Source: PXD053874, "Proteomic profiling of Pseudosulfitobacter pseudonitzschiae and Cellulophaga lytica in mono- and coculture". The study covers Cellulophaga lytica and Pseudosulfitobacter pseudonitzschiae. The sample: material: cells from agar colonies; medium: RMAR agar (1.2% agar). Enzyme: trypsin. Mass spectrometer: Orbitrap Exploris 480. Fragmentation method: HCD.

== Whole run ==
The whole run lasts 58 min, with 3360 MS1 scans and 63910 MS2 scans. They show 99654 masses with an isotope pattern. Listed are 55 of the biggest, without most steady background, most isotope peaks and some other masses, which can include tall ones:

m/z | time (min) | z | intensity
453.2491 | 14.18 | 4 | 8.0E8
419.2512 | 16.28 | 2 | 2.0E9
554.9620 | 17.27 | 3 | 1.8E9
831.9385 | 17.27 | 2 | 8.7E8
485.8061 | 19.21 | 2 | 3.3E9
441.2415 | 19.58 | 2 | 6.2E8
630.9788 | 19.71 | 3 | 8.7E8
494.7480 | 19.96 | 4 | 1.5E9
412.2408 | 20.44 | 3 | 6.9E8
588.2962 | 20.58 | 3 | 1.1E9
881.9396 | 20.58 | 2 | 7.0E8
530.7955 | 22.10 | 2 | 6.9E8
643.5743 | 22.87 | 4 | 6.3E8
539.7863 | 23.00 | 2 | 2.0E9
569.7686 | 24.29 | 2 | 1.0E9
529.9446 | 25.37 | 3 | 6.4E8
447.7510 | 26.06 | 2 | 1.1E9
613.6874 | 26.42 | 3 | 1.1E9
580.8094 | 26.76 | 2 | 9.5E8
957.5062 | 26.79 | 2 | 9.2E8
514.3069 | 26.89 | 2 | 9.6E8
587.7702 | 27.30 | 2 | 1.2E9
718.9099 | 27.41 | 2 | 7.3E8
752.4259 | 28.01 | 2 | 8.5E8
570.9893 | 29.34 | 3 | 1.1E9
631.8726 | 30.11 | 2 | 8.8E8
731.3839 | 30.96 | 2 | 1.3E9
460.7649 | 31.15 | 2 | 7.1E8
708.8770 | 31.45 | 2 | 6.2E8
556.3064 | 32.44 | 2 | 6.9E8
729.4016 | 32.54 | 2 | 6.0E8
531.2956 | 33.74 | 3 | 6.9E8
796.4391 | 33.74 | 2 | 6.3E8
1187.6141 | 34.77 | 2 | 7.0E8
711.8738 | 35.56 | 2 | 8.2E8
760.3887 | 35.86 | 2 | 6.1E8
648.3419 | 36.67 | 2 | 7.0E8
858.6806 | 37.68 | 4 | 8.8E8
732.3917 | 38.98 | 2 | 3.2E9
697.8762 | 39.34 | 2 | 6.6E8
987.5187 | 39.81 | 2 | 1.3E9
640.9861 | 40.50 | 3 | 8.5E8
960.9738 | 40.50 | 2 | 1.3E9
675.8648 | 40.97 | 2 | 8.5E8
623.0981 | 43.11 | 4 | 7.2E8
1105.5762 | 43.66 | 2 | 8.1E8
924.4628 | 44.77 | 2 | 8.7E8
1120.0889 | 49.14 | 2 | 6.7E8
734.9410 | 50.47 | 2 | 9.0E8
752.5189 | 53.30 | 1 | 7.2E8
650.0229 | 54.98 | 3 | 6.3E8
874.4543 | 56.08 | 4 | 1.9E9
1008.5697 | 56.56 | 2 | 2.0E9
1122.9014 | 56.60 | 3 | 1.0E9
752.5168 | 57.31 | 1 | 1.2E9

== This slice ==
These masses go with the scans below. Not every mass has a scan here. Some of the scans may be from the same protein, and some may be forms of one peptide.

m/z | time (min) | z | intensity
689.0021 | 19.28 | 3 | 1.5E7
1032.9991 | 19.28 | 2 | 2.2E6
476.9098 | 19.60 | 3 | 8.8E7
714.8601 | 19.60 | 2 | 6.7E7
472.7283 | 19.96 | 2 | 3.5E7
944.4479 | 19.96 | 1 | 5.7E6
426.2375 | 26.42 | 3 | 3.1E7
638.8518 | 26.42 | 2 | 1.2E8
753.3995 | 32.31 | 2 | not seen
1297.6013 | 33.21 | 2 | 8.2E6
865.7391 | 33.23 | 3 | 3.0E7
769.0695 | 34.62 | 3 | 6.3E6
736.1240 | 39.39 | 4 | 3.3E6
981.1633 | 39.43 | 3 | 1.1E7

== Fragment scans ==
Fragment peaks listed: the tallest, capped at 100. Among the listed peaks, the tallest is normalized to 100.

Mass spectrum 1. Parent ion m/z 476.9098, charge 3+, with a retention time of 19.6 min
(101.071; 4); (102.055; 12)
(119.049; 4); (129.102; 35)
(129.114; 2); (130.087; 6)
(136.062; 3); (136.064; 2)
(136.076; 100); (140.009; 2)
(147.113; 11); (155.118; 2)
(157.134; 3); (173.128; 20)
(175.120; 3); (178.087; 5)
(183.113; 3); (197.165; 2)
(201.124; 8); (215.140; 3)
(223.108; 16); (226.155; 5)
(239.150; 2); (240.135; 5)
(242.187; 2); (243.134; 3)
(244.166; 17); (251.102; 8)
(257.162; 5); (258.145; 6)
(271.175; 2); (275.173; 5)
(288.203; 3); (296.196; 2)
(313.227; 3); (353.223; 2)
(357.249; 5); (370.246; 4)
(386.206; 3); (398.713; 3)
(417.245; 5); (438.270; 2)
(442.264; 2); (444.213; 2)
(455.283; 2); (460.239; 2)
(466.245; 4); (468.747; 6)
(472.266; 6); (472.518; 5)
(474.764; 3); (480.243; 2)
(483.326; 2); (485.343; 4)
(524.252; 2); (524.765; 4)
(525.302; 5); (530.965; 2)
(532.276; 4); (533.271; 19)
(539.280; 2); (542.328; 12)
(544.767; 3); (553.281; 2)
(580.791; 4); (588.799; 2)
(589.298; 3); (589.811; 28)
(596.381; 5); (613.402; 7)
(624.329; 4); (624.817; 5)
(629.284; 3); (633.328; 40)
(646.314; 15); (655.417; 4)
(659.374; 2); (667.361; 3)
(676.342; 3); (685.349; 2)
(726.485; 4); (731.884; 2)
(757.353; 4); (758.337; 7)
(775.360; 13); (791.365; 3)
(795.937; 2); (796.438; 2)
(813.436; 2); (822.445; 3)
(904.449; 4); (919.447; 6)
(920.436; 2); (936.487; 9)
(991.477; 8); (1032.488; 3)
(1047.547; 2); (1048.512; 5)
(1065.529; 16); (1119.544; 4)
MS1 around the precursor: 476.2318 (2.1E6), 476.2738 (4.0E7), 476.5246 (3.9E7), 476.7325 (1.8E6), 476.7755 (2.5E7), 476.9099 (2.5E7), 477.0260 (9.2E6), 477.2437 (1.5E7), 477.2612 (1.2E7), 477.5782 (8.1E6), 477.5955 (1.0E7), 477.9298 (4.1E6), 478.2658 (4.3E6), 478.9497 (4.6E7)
Call: YSIENYRVEQK (confidence 99%)
Source protein: DNA-directed RNA polymerase subunit alpha (rpoA, F0RF18)
Identified fragments: immonium Q at 101.07, immonium E at 102.06, y1-H2O at 129.10, immonium R at 129.11, y1-NH3 at 130.09, immonium Y at 136.08, y1 at 147.11, int. SI-CO at 173.13, int. SI-H2O at 183.11, int. SI at 201.12, int. IE-CO at 215.14, a2 at 223.11, int. IE at 243.13, b2 at 251.10, y2-H2O at 257.16, y2-NH3 at 258.15, y2 at 275.17, y3-H2O at 386.21, y7-NH3^2 at 460.24, y7^2 at 468.75, y8^2 at 533.27, y9^2 at 589.81, y10-H2O^2 at 624.33, y10-NH3^2 at 624.82, y10^2 at 633.33, y6 at 822.45, y7 at 936.49, y8-NH3 at 1048.51, y8 at 1065.53

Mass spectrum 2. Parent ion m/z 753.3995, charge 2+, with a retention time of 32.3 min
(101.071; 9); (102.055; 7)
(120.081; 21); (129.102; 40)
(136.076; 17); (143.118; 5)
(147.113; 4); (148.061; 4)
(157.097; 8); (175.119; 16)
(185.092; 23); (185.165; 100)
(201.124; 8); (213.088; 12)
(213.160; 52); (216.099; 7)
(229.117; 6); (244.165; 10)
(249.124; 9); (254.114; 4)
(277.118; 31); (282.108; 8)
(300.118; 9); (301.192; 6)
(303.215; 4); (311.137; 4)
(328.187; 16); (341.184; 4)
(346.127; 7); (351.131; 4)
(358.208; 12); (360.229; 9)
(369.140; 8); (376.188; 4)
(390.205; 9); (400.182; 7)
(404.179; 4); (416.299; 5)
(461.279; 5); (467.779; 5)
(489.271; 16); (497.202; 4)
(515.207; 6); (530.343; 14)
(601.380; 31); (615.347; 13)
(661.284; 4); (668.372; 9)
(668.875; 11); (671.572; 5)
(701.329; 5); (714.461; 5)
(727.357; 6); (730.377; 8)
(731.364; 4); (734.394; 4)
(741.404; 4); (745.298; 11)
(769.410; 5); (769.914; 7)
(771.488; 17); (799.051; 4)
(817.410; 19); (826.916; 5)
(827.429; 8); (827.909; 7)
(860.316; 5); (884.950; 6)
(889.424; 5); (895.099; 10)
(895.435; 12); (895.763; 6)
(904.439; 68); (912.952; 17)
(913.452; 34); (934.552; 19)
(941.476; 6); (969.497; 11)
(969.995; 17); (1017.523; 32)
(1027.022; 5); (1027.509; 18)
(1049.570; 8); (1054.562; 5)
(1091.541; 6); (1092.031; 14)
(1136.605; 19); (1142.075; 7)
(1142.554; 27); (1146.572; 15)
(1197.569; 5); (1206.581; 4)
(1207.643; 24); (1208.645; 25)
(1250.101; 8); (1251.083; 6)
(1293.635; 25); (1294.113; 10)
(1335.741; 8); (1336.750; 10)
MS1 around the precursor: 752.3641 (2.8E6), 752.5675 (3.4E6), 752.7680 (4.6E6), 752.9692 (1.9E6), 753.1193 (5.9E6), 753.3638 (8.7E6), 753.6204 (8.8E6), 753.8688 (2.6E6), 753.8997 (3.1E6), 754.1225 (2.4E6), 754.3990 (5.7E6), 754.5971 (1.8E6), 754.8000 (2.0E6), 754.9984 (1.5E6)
Call: LVFEISSDGSINPK (confidence 99%)
Source protein: DNA-directed RNA polymerase subunit alpha (rpoA, F0RF18)
Identified fragments: immonium E at 102.06, immonium F at 120.08, y1-H2O at 129.10, y1 at 147.11, a2 at 185.17, b2 at 213.16, y2 at 244.17, y3-NH3 at 341.18, y3 at 358.21, b3 at 360.23, int. VFE at 376.19, int. FEI at 390.21, a4 at 461.28, b4 at 489.27, y6 at 615.35, y7 at 730.38, y8 at 817.41, y9 at 904.44, y10 at 1017.52, y11 at 1146.57, y12 at 1293.64

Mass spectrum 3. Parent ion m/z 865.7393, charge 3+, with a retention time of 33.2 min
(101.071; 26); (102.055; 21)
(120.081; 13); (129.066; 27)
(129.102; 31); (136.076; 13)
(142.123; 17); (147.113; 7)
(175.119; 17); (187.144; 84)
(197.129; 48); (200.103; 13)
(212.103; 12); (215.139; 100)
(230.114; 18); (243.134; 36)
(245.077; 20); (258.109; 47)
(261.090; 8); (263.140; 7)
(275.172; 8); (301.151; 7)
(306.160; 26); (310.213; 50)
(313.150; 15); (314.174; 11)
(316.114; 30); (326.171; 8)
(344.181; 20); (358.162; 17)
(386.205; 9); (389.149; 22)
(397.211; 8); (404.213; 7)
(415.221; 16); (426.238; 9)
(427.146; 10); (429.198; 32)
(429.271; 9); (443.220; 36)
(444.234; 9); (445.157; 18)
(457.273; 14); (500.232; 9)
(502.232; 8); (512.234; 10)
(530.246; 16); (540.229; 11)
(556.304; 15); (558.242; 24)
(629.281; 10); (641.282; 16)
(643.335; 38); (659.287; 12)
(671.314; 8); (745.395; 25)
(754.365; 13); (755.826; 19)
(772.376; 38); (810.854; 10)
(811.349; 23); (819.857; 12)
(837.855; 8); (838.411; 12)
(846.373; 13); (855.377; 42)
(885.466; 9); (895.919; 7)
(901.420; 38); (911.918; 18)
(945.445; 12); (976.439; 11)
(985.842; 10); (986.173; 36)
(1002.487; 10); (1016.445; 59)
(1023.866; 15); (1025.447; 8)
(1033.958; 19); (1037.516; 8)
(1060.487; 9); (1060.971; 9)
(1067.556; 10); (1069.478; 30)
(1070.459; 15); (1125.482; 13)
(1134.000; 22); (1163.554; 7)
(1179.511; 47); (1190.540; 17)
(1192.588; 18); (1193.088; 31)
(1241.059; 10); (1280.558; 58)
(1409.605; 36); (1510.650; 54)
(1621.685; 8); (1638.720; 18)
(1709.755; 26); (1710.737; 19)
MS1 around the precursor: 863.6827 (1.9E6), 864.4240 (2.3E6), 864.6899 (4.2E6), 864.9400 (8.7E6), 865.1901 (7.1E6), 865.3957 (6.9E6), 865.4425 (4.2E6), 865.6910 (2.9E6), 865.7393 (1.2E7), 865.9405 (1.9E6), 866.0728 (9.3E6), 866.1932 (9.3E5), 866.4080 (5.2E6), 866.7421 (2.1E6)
Call: ITLEADEIAQTETYDEESLHMR isolated at M+1 (confidence 99%)
Source protein: DNA-directed RNA polymerase subunit alpha (rpoA, F0RF18)
Identified fragments: immonium Q at 101.07, immonium E at 102.06, immonium Y at 136.08, y1 at 175.12, a2 at 187.14, b2-H2O at 197.13, int. AQ at 200.10, int. QT-H2O at 212.10, b2 at 215.14, int. QT at 230.11, int. LE at 243.13, int. DE at 245.08, int. AQT at 301.15, y2 at 306.16, b3-H2O at 310.21, int. LEA at 314.17, int. EAD at 316.11, int. TLE-H2O at 326.17, int. TLE at 344.18, int. DEI at 358.16, int. TLEA at 415.22, int. LEAD at 429.20, a4 at 429.27, y3 at 443.22, int. EADE at 445.16, b4 at 457.27, y4 at 556.30, b6 at 643.34, b7-H2O at 754.37, y12^2 at 755.83, b7 at 772.38, y13-H2O^2 at 810.85, y13-NH3^2 at 811.35, y13^2 at 819.86, y14-H2O^2 at 846.37, y14^2 at 855.38, b8 at 885.47, y7 at 901.42, y15^2 at 911.92, y16^2 at 976.44, y8 at 1016.45, y17-NH3^2 at 1025.45, y17^2 at 1033.96, y18-NH3^2 at 1060.97, y18^2 at 1069.48, y19-NH3^2 at 1125.48, y19^2 at 1134.00, y9 at 1179.51, y20^2 at 1190.54, y21^2 at 1241.06, y10 at 1280.56, y11 at 1409.61, y12 at 1510.65, y13-NH3 at 1621.69, y13 at 1638.72, y14 at 1709.76

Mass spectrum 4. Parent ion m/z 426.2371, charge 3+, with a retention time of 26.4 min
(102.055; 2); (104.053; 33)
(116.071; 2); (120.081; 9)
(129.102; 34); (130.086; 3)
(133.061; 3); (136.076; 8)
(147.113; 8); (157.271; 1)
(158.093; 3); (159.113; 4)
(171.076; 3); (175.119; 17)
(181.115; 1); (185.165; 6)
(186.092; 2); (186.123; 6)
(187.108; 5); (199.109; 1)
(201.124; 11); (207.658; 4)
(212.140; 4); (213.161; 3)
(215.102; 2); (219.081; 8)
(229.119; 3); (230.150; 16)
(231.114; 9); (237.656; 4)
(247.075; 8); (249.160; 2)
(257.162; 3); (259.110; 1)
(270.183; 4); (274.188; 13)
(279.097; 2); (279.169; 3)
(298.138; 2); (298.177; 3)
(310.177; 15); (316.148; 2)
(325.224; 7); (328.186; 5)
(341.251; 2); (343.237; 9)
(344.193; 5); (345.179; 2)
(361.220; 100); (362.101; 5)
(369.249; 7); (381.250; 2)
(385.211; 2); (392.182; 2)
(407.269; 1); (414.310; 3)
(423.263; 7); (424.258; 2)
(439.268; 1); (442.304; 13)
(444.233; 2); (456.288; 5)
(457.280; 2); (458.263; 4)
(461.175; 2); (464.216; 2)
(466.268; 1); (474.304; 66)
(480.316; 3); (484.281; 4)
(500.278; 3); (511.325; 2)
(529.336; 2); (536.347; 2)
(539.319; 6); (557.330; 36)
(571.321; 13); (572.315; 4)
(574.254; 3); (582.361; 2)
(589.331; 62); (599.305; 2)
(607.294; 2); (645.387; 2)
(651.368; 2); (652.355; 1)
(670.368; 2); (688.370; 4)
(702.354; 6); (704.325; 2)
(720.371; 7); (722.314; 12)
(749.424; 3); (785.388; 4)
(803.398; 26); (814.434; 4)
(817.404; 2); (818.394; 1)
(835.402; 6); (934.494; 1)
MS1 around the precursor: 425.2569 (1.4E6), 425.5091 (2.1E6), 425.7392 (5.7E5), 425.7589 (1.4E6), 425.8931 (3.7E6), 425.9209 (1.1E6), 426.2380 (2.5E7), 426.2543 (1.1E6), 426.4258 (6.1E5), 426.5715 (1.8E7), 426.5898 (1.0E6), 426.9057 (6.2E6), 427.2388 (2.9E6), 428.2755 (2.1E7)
Call: TKLVDMDLSVR (confidence 99%)
Source protein: DNA-directed RNA polymerase subunit alpha (rpoA, F0RF18)
Identified fragments: immonium M at 104.05, y1-NH3 at 158.09, int. SV-CO at 159.11, y1 at 175.12, y3^2 at 181.12, int. LV-CO at 185.17, int. SV at 187.11, int. LS at 201.12, b2-H2O at 212.14, int. LV at 213.16, int. VD at 215.10, int. DM-CO at 219.08, int. DL at 229.12, b2 at 230.15, y4^2 at 237.66, int. DM at 247.08, y2-NH3 at 257.16, y2 at 274.19, b5^2 at 279.17, b3-H2O at 325.22, int. LVD at 328.19, b3 at 343.24, y3-NH3 at 344.19, y3 at 361.22, int. DMD at 362.10, a4 at 414.31, b4 at 442.30, y4-NH3 at 457.28, y4 at 474.30, a5 at 529.34, b5-H2O at 539.32, b5 at 557.33, y5-H2O at 571.32, y5 at 589.33, b6 at 688.37, y6 at 720.37, b7-H2O at 785.39, b7 at 803.40, y7 at 835.40

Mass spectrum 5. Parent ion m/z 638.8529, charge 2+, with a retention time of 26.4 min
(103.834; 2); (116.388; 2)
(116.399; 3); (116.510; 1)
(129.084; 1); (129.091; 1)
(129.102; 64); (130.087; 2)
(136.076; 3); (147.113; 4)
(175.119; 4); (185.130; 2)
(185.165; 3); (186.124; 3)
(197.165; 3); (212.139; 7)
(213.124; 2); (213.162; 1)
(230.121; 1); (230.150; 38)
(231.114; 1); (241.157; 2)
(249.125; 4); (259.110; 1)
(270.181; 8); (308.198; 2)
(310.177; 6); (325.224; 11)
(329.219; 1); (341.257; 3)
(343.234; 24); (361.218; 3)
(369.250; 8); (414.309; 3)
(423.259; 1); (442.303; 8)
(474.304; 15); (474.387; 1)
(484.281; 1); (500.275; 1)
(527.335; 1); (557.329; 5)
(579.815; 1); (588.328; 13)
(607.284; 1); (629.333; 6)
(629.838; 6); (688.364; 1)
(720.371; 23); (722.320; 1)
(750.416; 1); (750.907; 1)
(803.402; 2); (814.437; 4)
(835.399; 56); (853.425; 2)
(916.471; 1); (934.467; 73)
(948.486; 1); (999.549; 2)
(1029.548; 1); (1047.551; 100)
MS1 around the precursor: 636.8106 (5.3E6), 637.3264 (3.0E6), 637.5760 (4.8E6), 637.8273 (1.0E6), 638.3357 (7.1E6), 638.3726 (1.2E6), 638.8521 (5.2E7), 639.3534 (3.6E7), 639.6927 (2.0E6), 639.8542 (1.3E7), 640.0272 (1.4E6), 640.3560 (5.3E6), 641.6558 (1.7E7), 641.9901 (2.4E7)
The same neutral mass as scan 4, in a different charge state and at about the same time. The peaks in common include that scan's b5, b6, b7, y1, y3, y4, y6 and y7.
Call: TKLVDMDLSVR (confidence 99%)
Source protein: DNA-directed RNA polymerase subunit alpha (rpoA, F0RF18)
Identified fragments: y1 at 175.12, int. LV-CO at 185.17, b2-H2O at 212.14, b2-NH3 at 213.12, int. LV at 213.16, b2 at 230.15, b3-H2O at 325.22, int. KLV at 341.26, b3 at 343.23, y3 at 361.22, a4 at 414.31, b4 at 442.30, y4 at 474.30, b5 at 557.33, y10-NH3^2 at 579.82, y10^2 at 588.33, b6 at 688.36, y6 at 720.37, b7 at 803.40, y7 at 835.40, y8 at 934.47, y9-H2O at 1029.55, y9 at 1047.55

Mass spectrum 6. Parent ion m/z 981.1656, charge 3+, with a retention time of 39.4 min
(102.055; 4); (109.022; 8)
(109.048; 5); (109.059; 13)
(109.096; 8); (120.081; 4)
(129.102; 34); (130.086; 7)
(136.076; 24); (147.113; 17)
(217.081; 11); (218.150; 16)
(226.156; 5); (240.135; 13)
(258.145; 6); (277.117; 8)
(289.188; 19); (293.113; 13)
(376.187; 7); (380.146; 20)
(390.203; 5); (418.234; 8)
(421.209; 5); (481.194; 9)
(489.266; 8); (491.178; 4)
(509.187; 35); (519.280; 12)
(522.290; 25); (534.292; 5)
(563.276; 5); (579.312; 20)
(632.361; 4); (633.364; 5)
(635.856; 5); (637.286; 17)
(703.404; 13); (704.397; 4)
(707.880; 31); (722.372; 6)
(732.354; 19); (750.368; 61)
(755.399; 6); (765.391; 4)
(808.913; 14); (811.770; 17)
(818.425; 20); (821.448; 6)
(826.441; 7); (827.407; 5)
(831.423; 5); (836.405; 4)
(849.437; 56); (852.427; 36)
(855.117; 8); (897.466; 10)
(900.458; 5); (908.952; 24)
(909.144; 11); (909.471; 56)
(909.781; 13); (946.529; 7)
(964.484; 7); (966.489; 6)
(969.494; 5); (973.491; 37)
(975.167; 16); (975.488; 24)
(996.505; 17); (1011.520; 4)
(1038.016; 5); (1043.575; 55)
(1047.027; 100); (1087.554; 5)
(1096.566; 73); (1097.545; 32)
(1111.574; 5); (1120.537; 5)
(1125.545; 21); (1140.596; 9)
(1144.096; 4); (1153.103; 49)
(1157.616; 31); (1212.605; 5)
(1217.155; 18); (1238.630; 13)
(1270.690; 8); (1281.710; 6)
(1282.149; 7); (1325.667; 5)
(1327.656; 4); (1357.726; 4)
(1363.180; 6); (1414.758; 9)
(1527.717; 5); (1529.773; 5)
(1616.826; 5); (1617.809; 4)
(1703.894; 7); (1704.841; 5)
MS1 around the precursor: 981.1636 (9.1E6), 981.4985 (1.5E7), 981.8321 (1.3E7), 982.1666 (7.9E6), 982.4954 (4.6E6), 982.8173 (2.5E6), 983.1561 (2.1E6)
Call: TDYEKLVFEISSDGSINPKDALTEAAK (confidence 99%)
Source protein: DNA-directed RNA polymerase subunit alpha (rpoA, F0RF18)
Identified fragments: immonium E at 102.06, immonium F at 120.08, y1-H2O at 129.10, y1-NH3 at 130.09, immonium Y at 136.08, y1 at 147.11, b2 at 217.08, y2 at 218.15, int. PK at 226.16, int. EK-H2O at 240.14, int. EK at 258.15, int. FE at 277.12, y3 at 289.19, int. YE at 293.11, int. VFE at 376.19, b3 at 380.15, int. FEI at 390.20, y4 at 418.23, int. YEK at 421.21, a4 at 481.19, b4-H2O at 491.18, b4 at 509.19, y5 at 519.28, y10^2 at 522.29, int. YEKL at 534.29, b9^2 at 563.28, y11^2 at 579.31, y6 at 632.36, y12^2 at 635.86, b5 at 637.29, y7 at 703.40, y14^2 at 707.88, a6 at 722.37, b6-H2O at 732.35, b6 at 750.37, y15^2 at 765.39, y16^2 at 808.91, y8 at 818.43, b7-H2O at 831.42, b7 at 849.44, y17^2 at 852.43, y18-NH3^2 at 900.46, y9 at 946.53, y19-H2O^2 at 964.48, y19^2 at 973.49, precursor-H2O^3 at 975.17, precursor-NH3^3 at 975.49, b8 at 996.51, y20-H2O^2 at 1038.02, y10 at 1043.58, y20^2 at 1047.03, y21-H2O^2 at 1087.55, y21^2 at 1096.57, b9 at 1125.55, y11-NH3 at 1140.60, y22-H2O^2 at 1144.10, y22^2 at 1153.10, y11 at 1157.62, y23^2 at 1217.16, b10 at 1238.63, y12 at 1270.69, b11 at 1325.67, y13 at 1357.73, y14 at 1414.76, b13 at 1527.72, y15 at 1529.77, y16 at 1616.83

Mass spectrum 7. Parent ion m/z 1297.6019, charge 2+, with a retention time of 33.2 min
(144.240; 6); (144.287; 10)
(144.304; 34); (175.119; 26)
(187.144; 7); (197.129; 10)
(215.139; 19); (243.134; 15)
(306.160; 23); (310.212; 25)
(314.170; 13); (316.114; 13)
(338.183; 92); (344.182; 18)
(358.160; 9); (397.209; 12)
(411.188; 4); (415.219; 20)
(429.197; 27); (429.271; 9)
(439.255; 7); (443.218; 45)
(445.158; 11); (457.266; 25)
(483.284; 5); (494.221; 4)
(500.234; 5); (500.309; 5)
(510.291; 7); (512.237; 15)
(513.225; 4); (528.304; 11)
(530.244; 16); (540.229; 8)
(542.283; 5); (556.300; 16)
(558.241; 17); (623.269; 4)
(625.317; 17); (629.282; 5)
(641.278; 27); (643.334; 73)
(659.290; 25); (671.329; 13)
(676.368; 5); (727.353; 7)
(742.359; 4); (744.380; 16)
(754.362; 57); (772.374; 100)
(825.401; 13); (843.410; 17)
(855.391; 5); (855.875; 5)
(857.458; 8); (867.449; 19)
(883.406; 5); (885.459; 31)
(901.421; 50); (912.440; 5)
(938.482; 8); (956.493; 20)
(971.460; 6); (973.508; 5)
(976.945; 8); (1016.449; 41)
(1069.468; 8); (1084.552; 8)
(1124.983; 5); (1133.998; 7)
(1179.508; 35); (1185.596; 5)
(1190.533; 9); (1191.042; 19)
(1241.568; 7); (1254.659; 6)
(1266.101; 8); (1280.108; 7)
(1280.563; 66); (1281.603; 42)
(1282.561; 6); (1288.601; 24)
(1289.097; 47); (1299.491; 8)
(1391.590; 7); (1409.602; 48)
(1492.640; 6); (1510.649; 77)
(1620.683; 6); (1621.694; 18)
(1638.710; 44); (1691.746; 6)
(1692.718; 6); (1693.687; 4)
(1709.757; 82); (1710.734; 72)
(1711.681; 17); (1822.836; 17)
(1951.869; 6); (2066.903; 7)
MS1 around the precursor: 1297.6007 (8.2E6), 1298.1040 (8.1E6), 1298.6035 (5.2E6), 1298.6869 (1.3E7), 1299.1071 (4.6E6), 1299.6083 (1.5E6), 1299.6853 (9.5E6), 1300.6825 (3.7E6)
Call: ITLEADEIAQTETYDEESLHMR (confidence 99%)
Source protein: DNA-directed RNA polymerase subunit alpha (rpoA, F0RF18)
Identified fragments: y1 at 175.12, a2 at 187.14, b2-H2O at 197.13, b2 at 215.14, int. LE at 243.13, y2 at 306.16, b3-H2O at 310.21, int. LEA at 314.17, int. EAD at 316.11, int. SLH at 338.18, int. TLE at 344.18, int. DEI at 358.16, int. TLEA at 415.22, int. LEAD at 429.20, a4 at 429.27, b4-H2O at 439.26, y3 at 443.22, int. EADE at 445.16, b4 at 457.27, a5 at 500.31, b5-H2O at 510.29, b5 at 528.30, y4 at 556.30, b6-H2O at 625.32, b6 at 643.33, a7 at 744.38, b7-H2O at 754.36, b7 at 772.37, a8 at 857.46, b8-H2O at 867.45, y7-H2O at 883.41, b8 at 885.46, y7 at 901.42, b9-H2O at 938.48, b9 at 956.49, y8 at 1016.45, y18^2 at 1069.47, b10 at 1084.55, y19-H2O^2 at 1124.98, y19^2 at 1134.00, y9 at 1179.51, b11 at 1185.60, y20^2 at 1190.53, y20^2 13C at 1191.04, y10 at 1280.56, precursor-H2O^2 at 1288.60, precursor-NH3^2 at 1289.10, y11-H2O at 1391.59, y11 at 1409.60, y12-H2O at 1492.64, y12 at 1510.65, y13-H2O at 1620.68, y13-NH3 at 1621.69, y13 at 1638.71, y14-H2O at 1691.75, y14-NH3 at 1692.72, y14 at 1709.76, b16 at 1822.84, b17 at 1951.87, y17 at 2066.90

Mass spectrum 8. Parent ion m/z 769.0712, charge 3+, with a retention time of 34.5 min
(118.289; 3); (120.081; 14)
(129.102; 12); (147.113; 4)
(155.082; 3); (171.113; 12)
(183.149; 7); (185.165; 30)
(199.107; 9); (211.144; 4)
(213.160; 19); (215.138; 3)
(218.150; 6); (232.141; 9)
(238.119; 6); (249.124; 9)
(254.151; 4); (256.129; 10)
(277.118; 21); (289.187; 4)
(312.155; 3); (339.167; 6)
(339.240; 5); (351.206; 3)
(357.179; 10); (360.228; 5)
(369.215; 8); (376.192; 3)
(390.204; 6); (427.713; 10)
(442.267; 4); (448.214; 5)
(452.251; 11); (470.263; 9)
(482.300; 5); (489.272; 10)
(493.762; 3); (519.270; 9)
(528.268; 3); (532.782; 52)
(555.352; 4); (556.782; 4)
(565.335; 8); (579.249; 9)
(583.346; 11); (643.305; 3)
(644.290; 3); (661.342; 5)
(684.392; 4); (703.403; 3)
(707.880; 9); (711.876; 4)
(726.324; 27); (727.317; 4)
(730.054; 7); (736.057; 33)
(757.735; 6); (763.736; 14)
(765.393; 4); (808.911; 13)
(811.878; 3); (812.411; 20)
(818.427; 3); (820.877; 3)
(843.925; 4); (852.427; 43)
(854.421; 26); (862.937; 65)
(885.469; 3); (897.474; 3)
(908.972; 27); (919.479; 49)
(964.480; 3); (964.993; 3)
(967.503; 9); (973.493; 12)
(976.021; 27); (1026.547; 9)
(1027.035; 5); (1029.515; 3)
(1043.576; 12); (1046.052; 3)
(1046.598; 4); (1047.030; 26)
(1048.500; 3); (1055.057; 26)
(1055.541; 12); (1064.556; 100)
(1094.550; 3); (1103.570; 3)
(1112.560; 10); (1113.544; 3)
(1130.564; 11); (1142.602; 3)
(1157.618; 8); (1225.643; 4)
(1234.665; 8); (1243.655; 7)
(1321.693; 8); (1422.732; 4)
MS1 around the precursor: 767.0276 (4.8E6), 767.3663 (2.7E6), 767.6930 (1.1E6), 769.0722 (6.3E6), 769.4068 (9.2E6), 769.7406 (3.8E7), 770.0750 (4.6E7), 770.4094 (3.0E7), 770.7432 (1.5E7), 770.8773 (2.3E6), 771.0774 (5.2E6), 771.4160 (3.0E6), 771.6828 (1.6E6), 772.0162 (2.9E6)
Compared with scan 6, the neutral mass is about 636.28 Da lighter. Shared peaks include scan 6's y10, y11, y14^2, y15^2, y16^2, y17^2, y19^2 and y20^2. Shifted by that mass: scan 6's b7 to 213.16 (b2 here), b8 to 360.23 (b3 here), b9 to 489.27 (b4 here).
Call: LVFEISSDGSINPKDALTEAAK (confidence 99%)
Source protein: DNA-directed RNA polymerase subunit alpha (rpoA, F0RF18)
Identified fragments: immonium F at 120.08, y1-H2O at 129.10, y1 at 147.11, a2 at 185.17, b2 at 213.16, y2 at 218.15, y3 at 289.19, b3 at 360.23, int. FEI at 390.20, b4 at 489.27, y7 at 703.40, y14^2 at 707.88, y15^2 at 765.39, y16^2 at 808.91, y8 at 818.43, y17^2 at 852.43, y18^2 at 908.97, y19-H2O^2 at 964.48, y19^2 at 973.49, y10-NH3 at 1026.55, y10 at 1043.58, y20^2 at 1047.03, b11-H2O at 1130.56, y11 at 1157.62
Looks chimeric with: TPGTLITSNTSGIPIKFMSEGR (3+, m/z 769.74): b2 at 199.11, y2 at 232.14, b3 at 256.13, b4 at 357.18, y4 at 448.21, b5 at 470.26, b6 at 583.35, b7 at 684.39, y6 at 726.32, y7 at 854.42, b9 at 885.47, y8 at 967.50, y9 at 1064.56, y11 at 1234.67, b13 at 1243.66, y12 at 1321.69

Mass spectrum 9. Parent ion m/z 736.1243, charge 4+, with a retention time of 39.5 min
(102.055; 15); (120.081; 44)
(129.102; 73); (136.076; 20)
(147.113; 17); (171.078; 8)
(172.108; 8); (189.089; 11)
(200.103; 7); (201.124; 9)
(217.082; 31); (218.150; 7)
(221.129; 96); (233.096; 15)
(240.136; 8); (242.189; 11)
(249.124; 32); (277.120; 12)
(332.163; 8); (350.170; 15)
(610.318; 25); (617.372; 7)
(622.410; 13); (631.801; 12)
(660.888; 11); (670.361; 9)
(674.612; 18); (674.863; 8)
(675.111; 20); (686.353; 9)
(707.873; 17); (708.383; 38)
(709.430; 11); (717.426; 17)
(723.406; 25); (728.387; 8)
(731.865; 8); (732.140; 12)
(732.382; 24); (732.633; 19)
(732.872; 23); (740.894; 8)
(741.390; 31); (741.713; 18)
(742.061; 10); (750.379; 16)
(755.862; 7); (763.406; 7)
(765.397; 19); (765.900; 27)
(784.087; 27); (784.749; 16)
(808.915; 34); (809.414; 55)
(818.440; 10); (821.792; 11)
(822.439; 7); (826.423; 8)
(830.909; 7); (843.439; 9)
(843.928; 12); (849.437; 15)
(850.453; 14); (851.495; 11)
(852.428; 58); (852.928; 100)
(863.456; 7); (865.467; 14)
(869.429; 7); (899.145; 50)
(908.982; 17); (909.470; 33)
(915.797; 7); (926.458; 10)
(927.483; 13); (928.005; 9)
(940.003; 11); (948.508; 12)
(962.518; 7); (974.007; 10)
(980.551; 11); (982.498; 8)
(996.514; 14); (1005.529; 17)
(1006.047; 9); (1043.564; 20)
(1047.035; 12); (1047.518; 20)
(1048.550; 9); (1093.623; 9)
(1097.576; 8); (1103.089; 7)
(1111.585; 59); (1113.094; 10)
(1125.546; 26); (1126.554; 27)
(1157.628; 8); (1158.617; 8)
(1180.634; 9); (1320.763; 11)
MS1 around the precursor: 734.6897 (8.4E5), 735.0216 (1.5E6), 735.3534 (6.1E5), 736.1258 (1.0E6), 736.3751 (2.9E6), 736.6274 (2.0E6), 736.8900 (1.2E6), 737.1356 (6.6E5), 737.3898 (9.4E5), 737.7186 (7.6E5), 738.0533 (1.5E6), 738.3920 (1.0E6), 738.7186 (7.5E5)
Same neutral mass as scan 6, at another charge and at about the same time. Recurring here: scan 6's y8, y10, y11, y14^2, y15^2, y16^2, y17^2 and y20^2.
Call: TDYEKLVFEISSDGSINPKDALTEAAK (confidence 99%)
Source protein: DNA-directed RNA polymerase subunit alpha (rpoA, F0RF18)
Identified fragments: immonium E at 102.06, immonium F at 120.08, y1-H2O at 129.10, immonium Y at 136.08, y1 at 147.11, a2 at 189.09, y2-NH3 at 201.12, b2 at 217.08, y2 at 218.15, y13-H2O^2 at 670.36, y14^2 at 707.87, precursor-NH3^4 at 731.87, b6 at 750.38, b13-NH3^2 at 755.86, y15^2 at 765.40, y15^2 13C at 765.90, y16^2 at 808.92, y16^2 13C at 809.41, y8 at 818.44, y17-NH3^2 at 843.93, b7 at 849.44, y17^2 at 852.43, y17^2 13C at 852.93, y18^2 at 908.98, b8 at 996.51, y10 at 1043.56, y20^2 at 1047.04, b9 at 1125.55, b9 13C at 1126.55, y11 at 1157.63

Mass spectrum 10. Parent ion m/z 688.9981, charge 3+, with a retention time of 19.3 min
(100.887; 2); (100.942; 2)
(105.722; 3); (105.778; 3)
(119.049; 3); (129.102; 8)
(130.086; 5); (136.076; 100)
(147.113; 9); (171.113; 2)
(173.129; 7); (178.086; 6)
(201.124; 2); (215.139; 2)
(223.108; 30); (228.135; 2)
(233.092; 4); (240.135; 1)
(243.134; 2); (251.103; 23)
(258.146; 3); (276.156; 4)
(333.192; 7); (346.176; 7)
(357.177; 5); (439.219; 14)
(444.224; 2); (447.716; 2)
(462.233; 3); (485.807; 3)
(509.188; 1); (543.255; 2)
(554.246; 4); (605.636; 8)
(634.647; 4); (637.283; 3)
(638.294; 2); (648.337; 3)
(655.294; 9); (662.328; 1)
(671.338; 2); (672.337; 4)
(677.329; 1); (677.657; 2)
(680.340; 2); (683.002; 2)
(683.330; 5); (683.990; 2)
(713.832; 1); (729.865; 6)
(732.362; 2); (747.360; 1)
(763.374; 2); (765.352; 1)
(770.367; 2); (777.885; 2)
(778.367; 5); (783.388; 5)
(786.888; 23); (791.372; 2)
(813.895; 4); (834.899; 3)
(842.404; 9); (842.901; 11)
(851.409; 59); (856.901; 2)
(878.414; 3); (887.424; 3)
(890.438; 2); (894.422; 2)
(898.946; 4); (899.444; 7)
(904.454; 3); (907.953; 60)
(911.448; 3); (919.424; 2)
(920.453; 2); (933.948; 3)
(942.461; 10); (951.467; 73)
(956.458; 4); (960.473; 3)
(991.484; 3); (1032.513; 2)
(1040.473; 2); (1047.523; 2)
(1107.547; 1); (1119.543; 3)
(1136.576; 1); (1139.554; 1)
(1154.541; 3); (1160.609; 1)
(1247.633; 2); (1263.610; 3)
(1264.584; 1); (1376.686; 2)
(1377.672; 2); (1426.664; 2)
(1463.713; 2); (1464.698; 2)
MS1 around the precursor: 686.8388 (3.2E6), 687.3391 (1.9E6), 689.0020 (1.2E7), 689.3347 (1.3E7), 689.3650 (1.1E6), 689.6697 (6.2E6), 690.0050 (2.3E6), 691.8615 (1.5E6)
Relative to scan 1, the neutral mass is about 636.26 Da heavier. The peaks in common include that scan's b2 and y1. Moved by the same mass, divided by the ion's charge: that scan's y2 to 911.45 (y7 here), y7^2 to 786.89 (y12^2 here), y8^2 to 851.41 (y13^2 here), y9^2 to 907.95 (y14^2 here), y10^2 to 951.47 (y15^2 here).
Call: YSIENYRVEQKTDYEK (confidence 90%)
Source protein: DNA-directed RNA polymerase subunit alpha (rpoA, F0RF18)
Identified fragments: y1-H2O at 129.10, y1-NH3 at 130.09, immonium Y at 136.08, y1 at 147.11, int. SI-CO at 173.13, int. SI at 201.12, int. IE-CO at 215.14, a2 at 223.11, b2-H2O at 233.09, int. IE at 243.13, b2 at 251.10, y2-H2O at 258.15, y2 at 276.16, b3-H2O at 346.18, int. IEN at 357.18, y3 at 439.22, y7-NH3^2 at 447.72, int. TDYE at 509.19, y4 at 554.25, y14^3 at 605.64, y15^3 at 634.65, y5-H2O at 637.28, y10^2 at 648.34, y5 at 655.29, precursor-H2O^3 at 683.00, precursor-NH3^3 at 683.33, y11^2 at 729.87, y12-H2O^2 at 777.89, y12-NH3^2 at 778.37, y6 at 783.39, y12^2 at 786.89, b13^2 at 813.90, y13-H2O^2 at 842.40, y13-NH3^2 at 842.90, y13^2 at 851.41, y7-NH3 at 894.42, y14-H2O^2 at 898.95, y14-NH3^2 at 899.44, y14^2 at 907.95, y7 at 911.45, y15-H2O^2 at 942.46, y15^2 at 951.47, y9 at 1139.55, b9 at 1154.54

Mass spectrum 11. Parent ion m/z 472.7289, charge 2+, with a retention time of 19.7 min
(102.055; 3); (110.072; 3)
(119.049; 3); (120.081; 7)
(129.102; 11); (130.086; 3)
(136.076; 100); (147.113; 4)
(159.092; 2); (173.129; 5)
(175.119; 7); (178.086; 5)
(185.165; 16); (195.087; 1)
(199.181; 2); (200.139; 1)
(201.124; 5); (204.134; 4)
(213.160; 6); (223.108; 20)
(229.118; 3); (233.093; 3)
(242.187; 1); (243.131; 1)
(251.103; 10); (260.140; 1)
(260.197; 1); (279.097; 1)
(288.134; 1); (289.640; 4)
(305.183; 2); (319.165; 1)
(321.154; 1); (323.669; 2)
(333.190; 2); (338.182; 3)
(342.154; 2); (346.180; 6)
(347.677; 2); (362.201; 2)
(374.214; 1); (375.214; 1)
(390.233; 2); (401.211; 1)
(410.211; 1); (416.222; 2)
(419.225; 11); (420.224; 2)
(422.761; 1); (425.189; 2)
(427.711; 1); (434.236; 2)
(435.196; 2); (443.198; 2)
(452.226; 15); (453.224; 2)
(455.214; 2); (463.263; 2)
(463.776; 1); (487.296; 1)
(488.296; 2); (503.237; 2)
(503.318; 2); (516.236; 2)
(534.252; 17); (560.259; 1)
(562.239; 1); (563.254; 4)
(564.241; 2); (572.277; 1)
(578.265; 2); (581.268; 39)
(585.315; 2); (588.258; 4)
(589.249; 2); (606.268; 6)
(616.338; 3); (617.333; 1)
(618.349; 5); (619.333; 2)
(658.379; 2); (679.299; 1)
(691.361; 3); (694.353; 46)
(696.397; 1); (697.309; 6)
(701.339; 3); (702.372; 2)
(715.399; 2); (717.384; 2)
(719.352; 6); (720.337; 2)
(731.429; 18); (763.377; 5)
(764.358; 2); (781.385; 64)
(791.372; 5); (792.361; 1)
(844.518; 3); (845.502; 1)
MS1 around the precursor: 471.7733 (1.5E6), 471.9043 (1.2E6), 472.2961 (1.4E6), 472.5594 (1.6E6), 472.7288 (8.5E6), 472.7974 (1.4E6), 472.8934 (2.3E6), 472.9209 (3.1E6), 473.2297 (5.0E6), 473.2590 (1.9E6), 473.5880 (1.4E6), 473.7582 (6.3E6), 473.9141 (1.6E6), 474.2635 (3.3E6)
Against scan 1, the neutral mass is about 484.26 Da lighter. Shared peaks include scan 1's b2. Moved by the same mass, divided by the ion's charge: scan 1's y6 to 338.18 (y2 here), y7 to 452.23 (y3 here), y8 to 581.27 (y4 here), y9^2 to 347.68 (y5^2 here).
Call: YSIENYR (confidence 99%)
Source protein: DNA-directed RNA polymerase subunit alpha (rpoA, F0RF18)
Identified fragments: immonium E at 102.06, immonium Y at 136.08, int. SI-CO at 173.13, y1 at 175.12, int. SI at 201.12, a2 at 223.11, b2-H2O at 233.09, b2 at 251.10, y2-NH3 at 321.15, y2 at 338.18, b3-H2O at 346.18, y5^2 at 347.68, y3-NH3 at 435.20, y3 at 452.23, y4-H2O at 563.25, y4-NH3 at 564.24, y4 at 581.27, y5 at 694.35, y6-H2O at 763.38, y6-NH3 at 764.36, y6 at 781.39
Looks chimeric with: FGHTYLYDGGTGK (3+, m/z 472.56): y1 at 147.11, y2 at 204.13, y3 at 305.18, b3 at 342.15, y4 at 362.20, y5 at 419.23, y6 at 534.25, b5 at 606.27, b6 at 719.35

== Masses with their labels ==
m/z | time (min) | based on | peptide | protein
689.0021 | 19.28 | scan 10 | YSIENYRVEQKTDYEK | rpoA
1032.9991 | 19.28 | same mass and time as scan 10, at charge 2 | YSIENYRVEQKTDYEK | rpoA
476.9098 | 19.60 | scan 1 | YSIENYRVEQK | rpoA
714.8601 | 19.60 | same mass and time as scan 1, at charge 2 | YSIENYRVEQK | rpoA
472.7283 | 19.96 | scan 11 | YSIENYR | rpoA
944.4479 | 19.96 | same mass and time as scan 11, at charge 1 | YSIENYR | rpoA
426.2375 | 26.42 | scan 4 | TKLVDMDLSVR | rpoA
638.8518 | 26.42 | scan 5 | TKLVDMDLSVR | rpoA
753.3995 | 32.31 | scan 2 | LVFEISSDGSINPK | rpoA
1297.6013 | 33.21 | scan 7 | ITLEADEIAQTETYDEESLHMR | rpoA
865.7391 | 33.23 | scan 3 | ITLEADEIAQTETYDEESLHMR isolated at M+1 | rpoA
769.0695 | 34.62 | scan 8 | LVFEISSDGSINPKDALTEAAK | rpoA
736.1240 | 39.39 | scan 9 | TDYEKLVFEISSDGSINPKDALTEAAK | rpoA
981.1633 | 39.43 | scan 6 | TDYEKLVFEISSDGSINPKDALTEAAK | rpoA

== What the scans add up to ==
- Scans 1, 2, 3, 4, 5, 6, 7, 8, 9, 10 and 11: 8 peptides of DNA-directed RNA polymerase subunit alpha (rpoA, F0RF18). These scans cover residues 182-219, 233-254 and 259-269 of its 330 residues.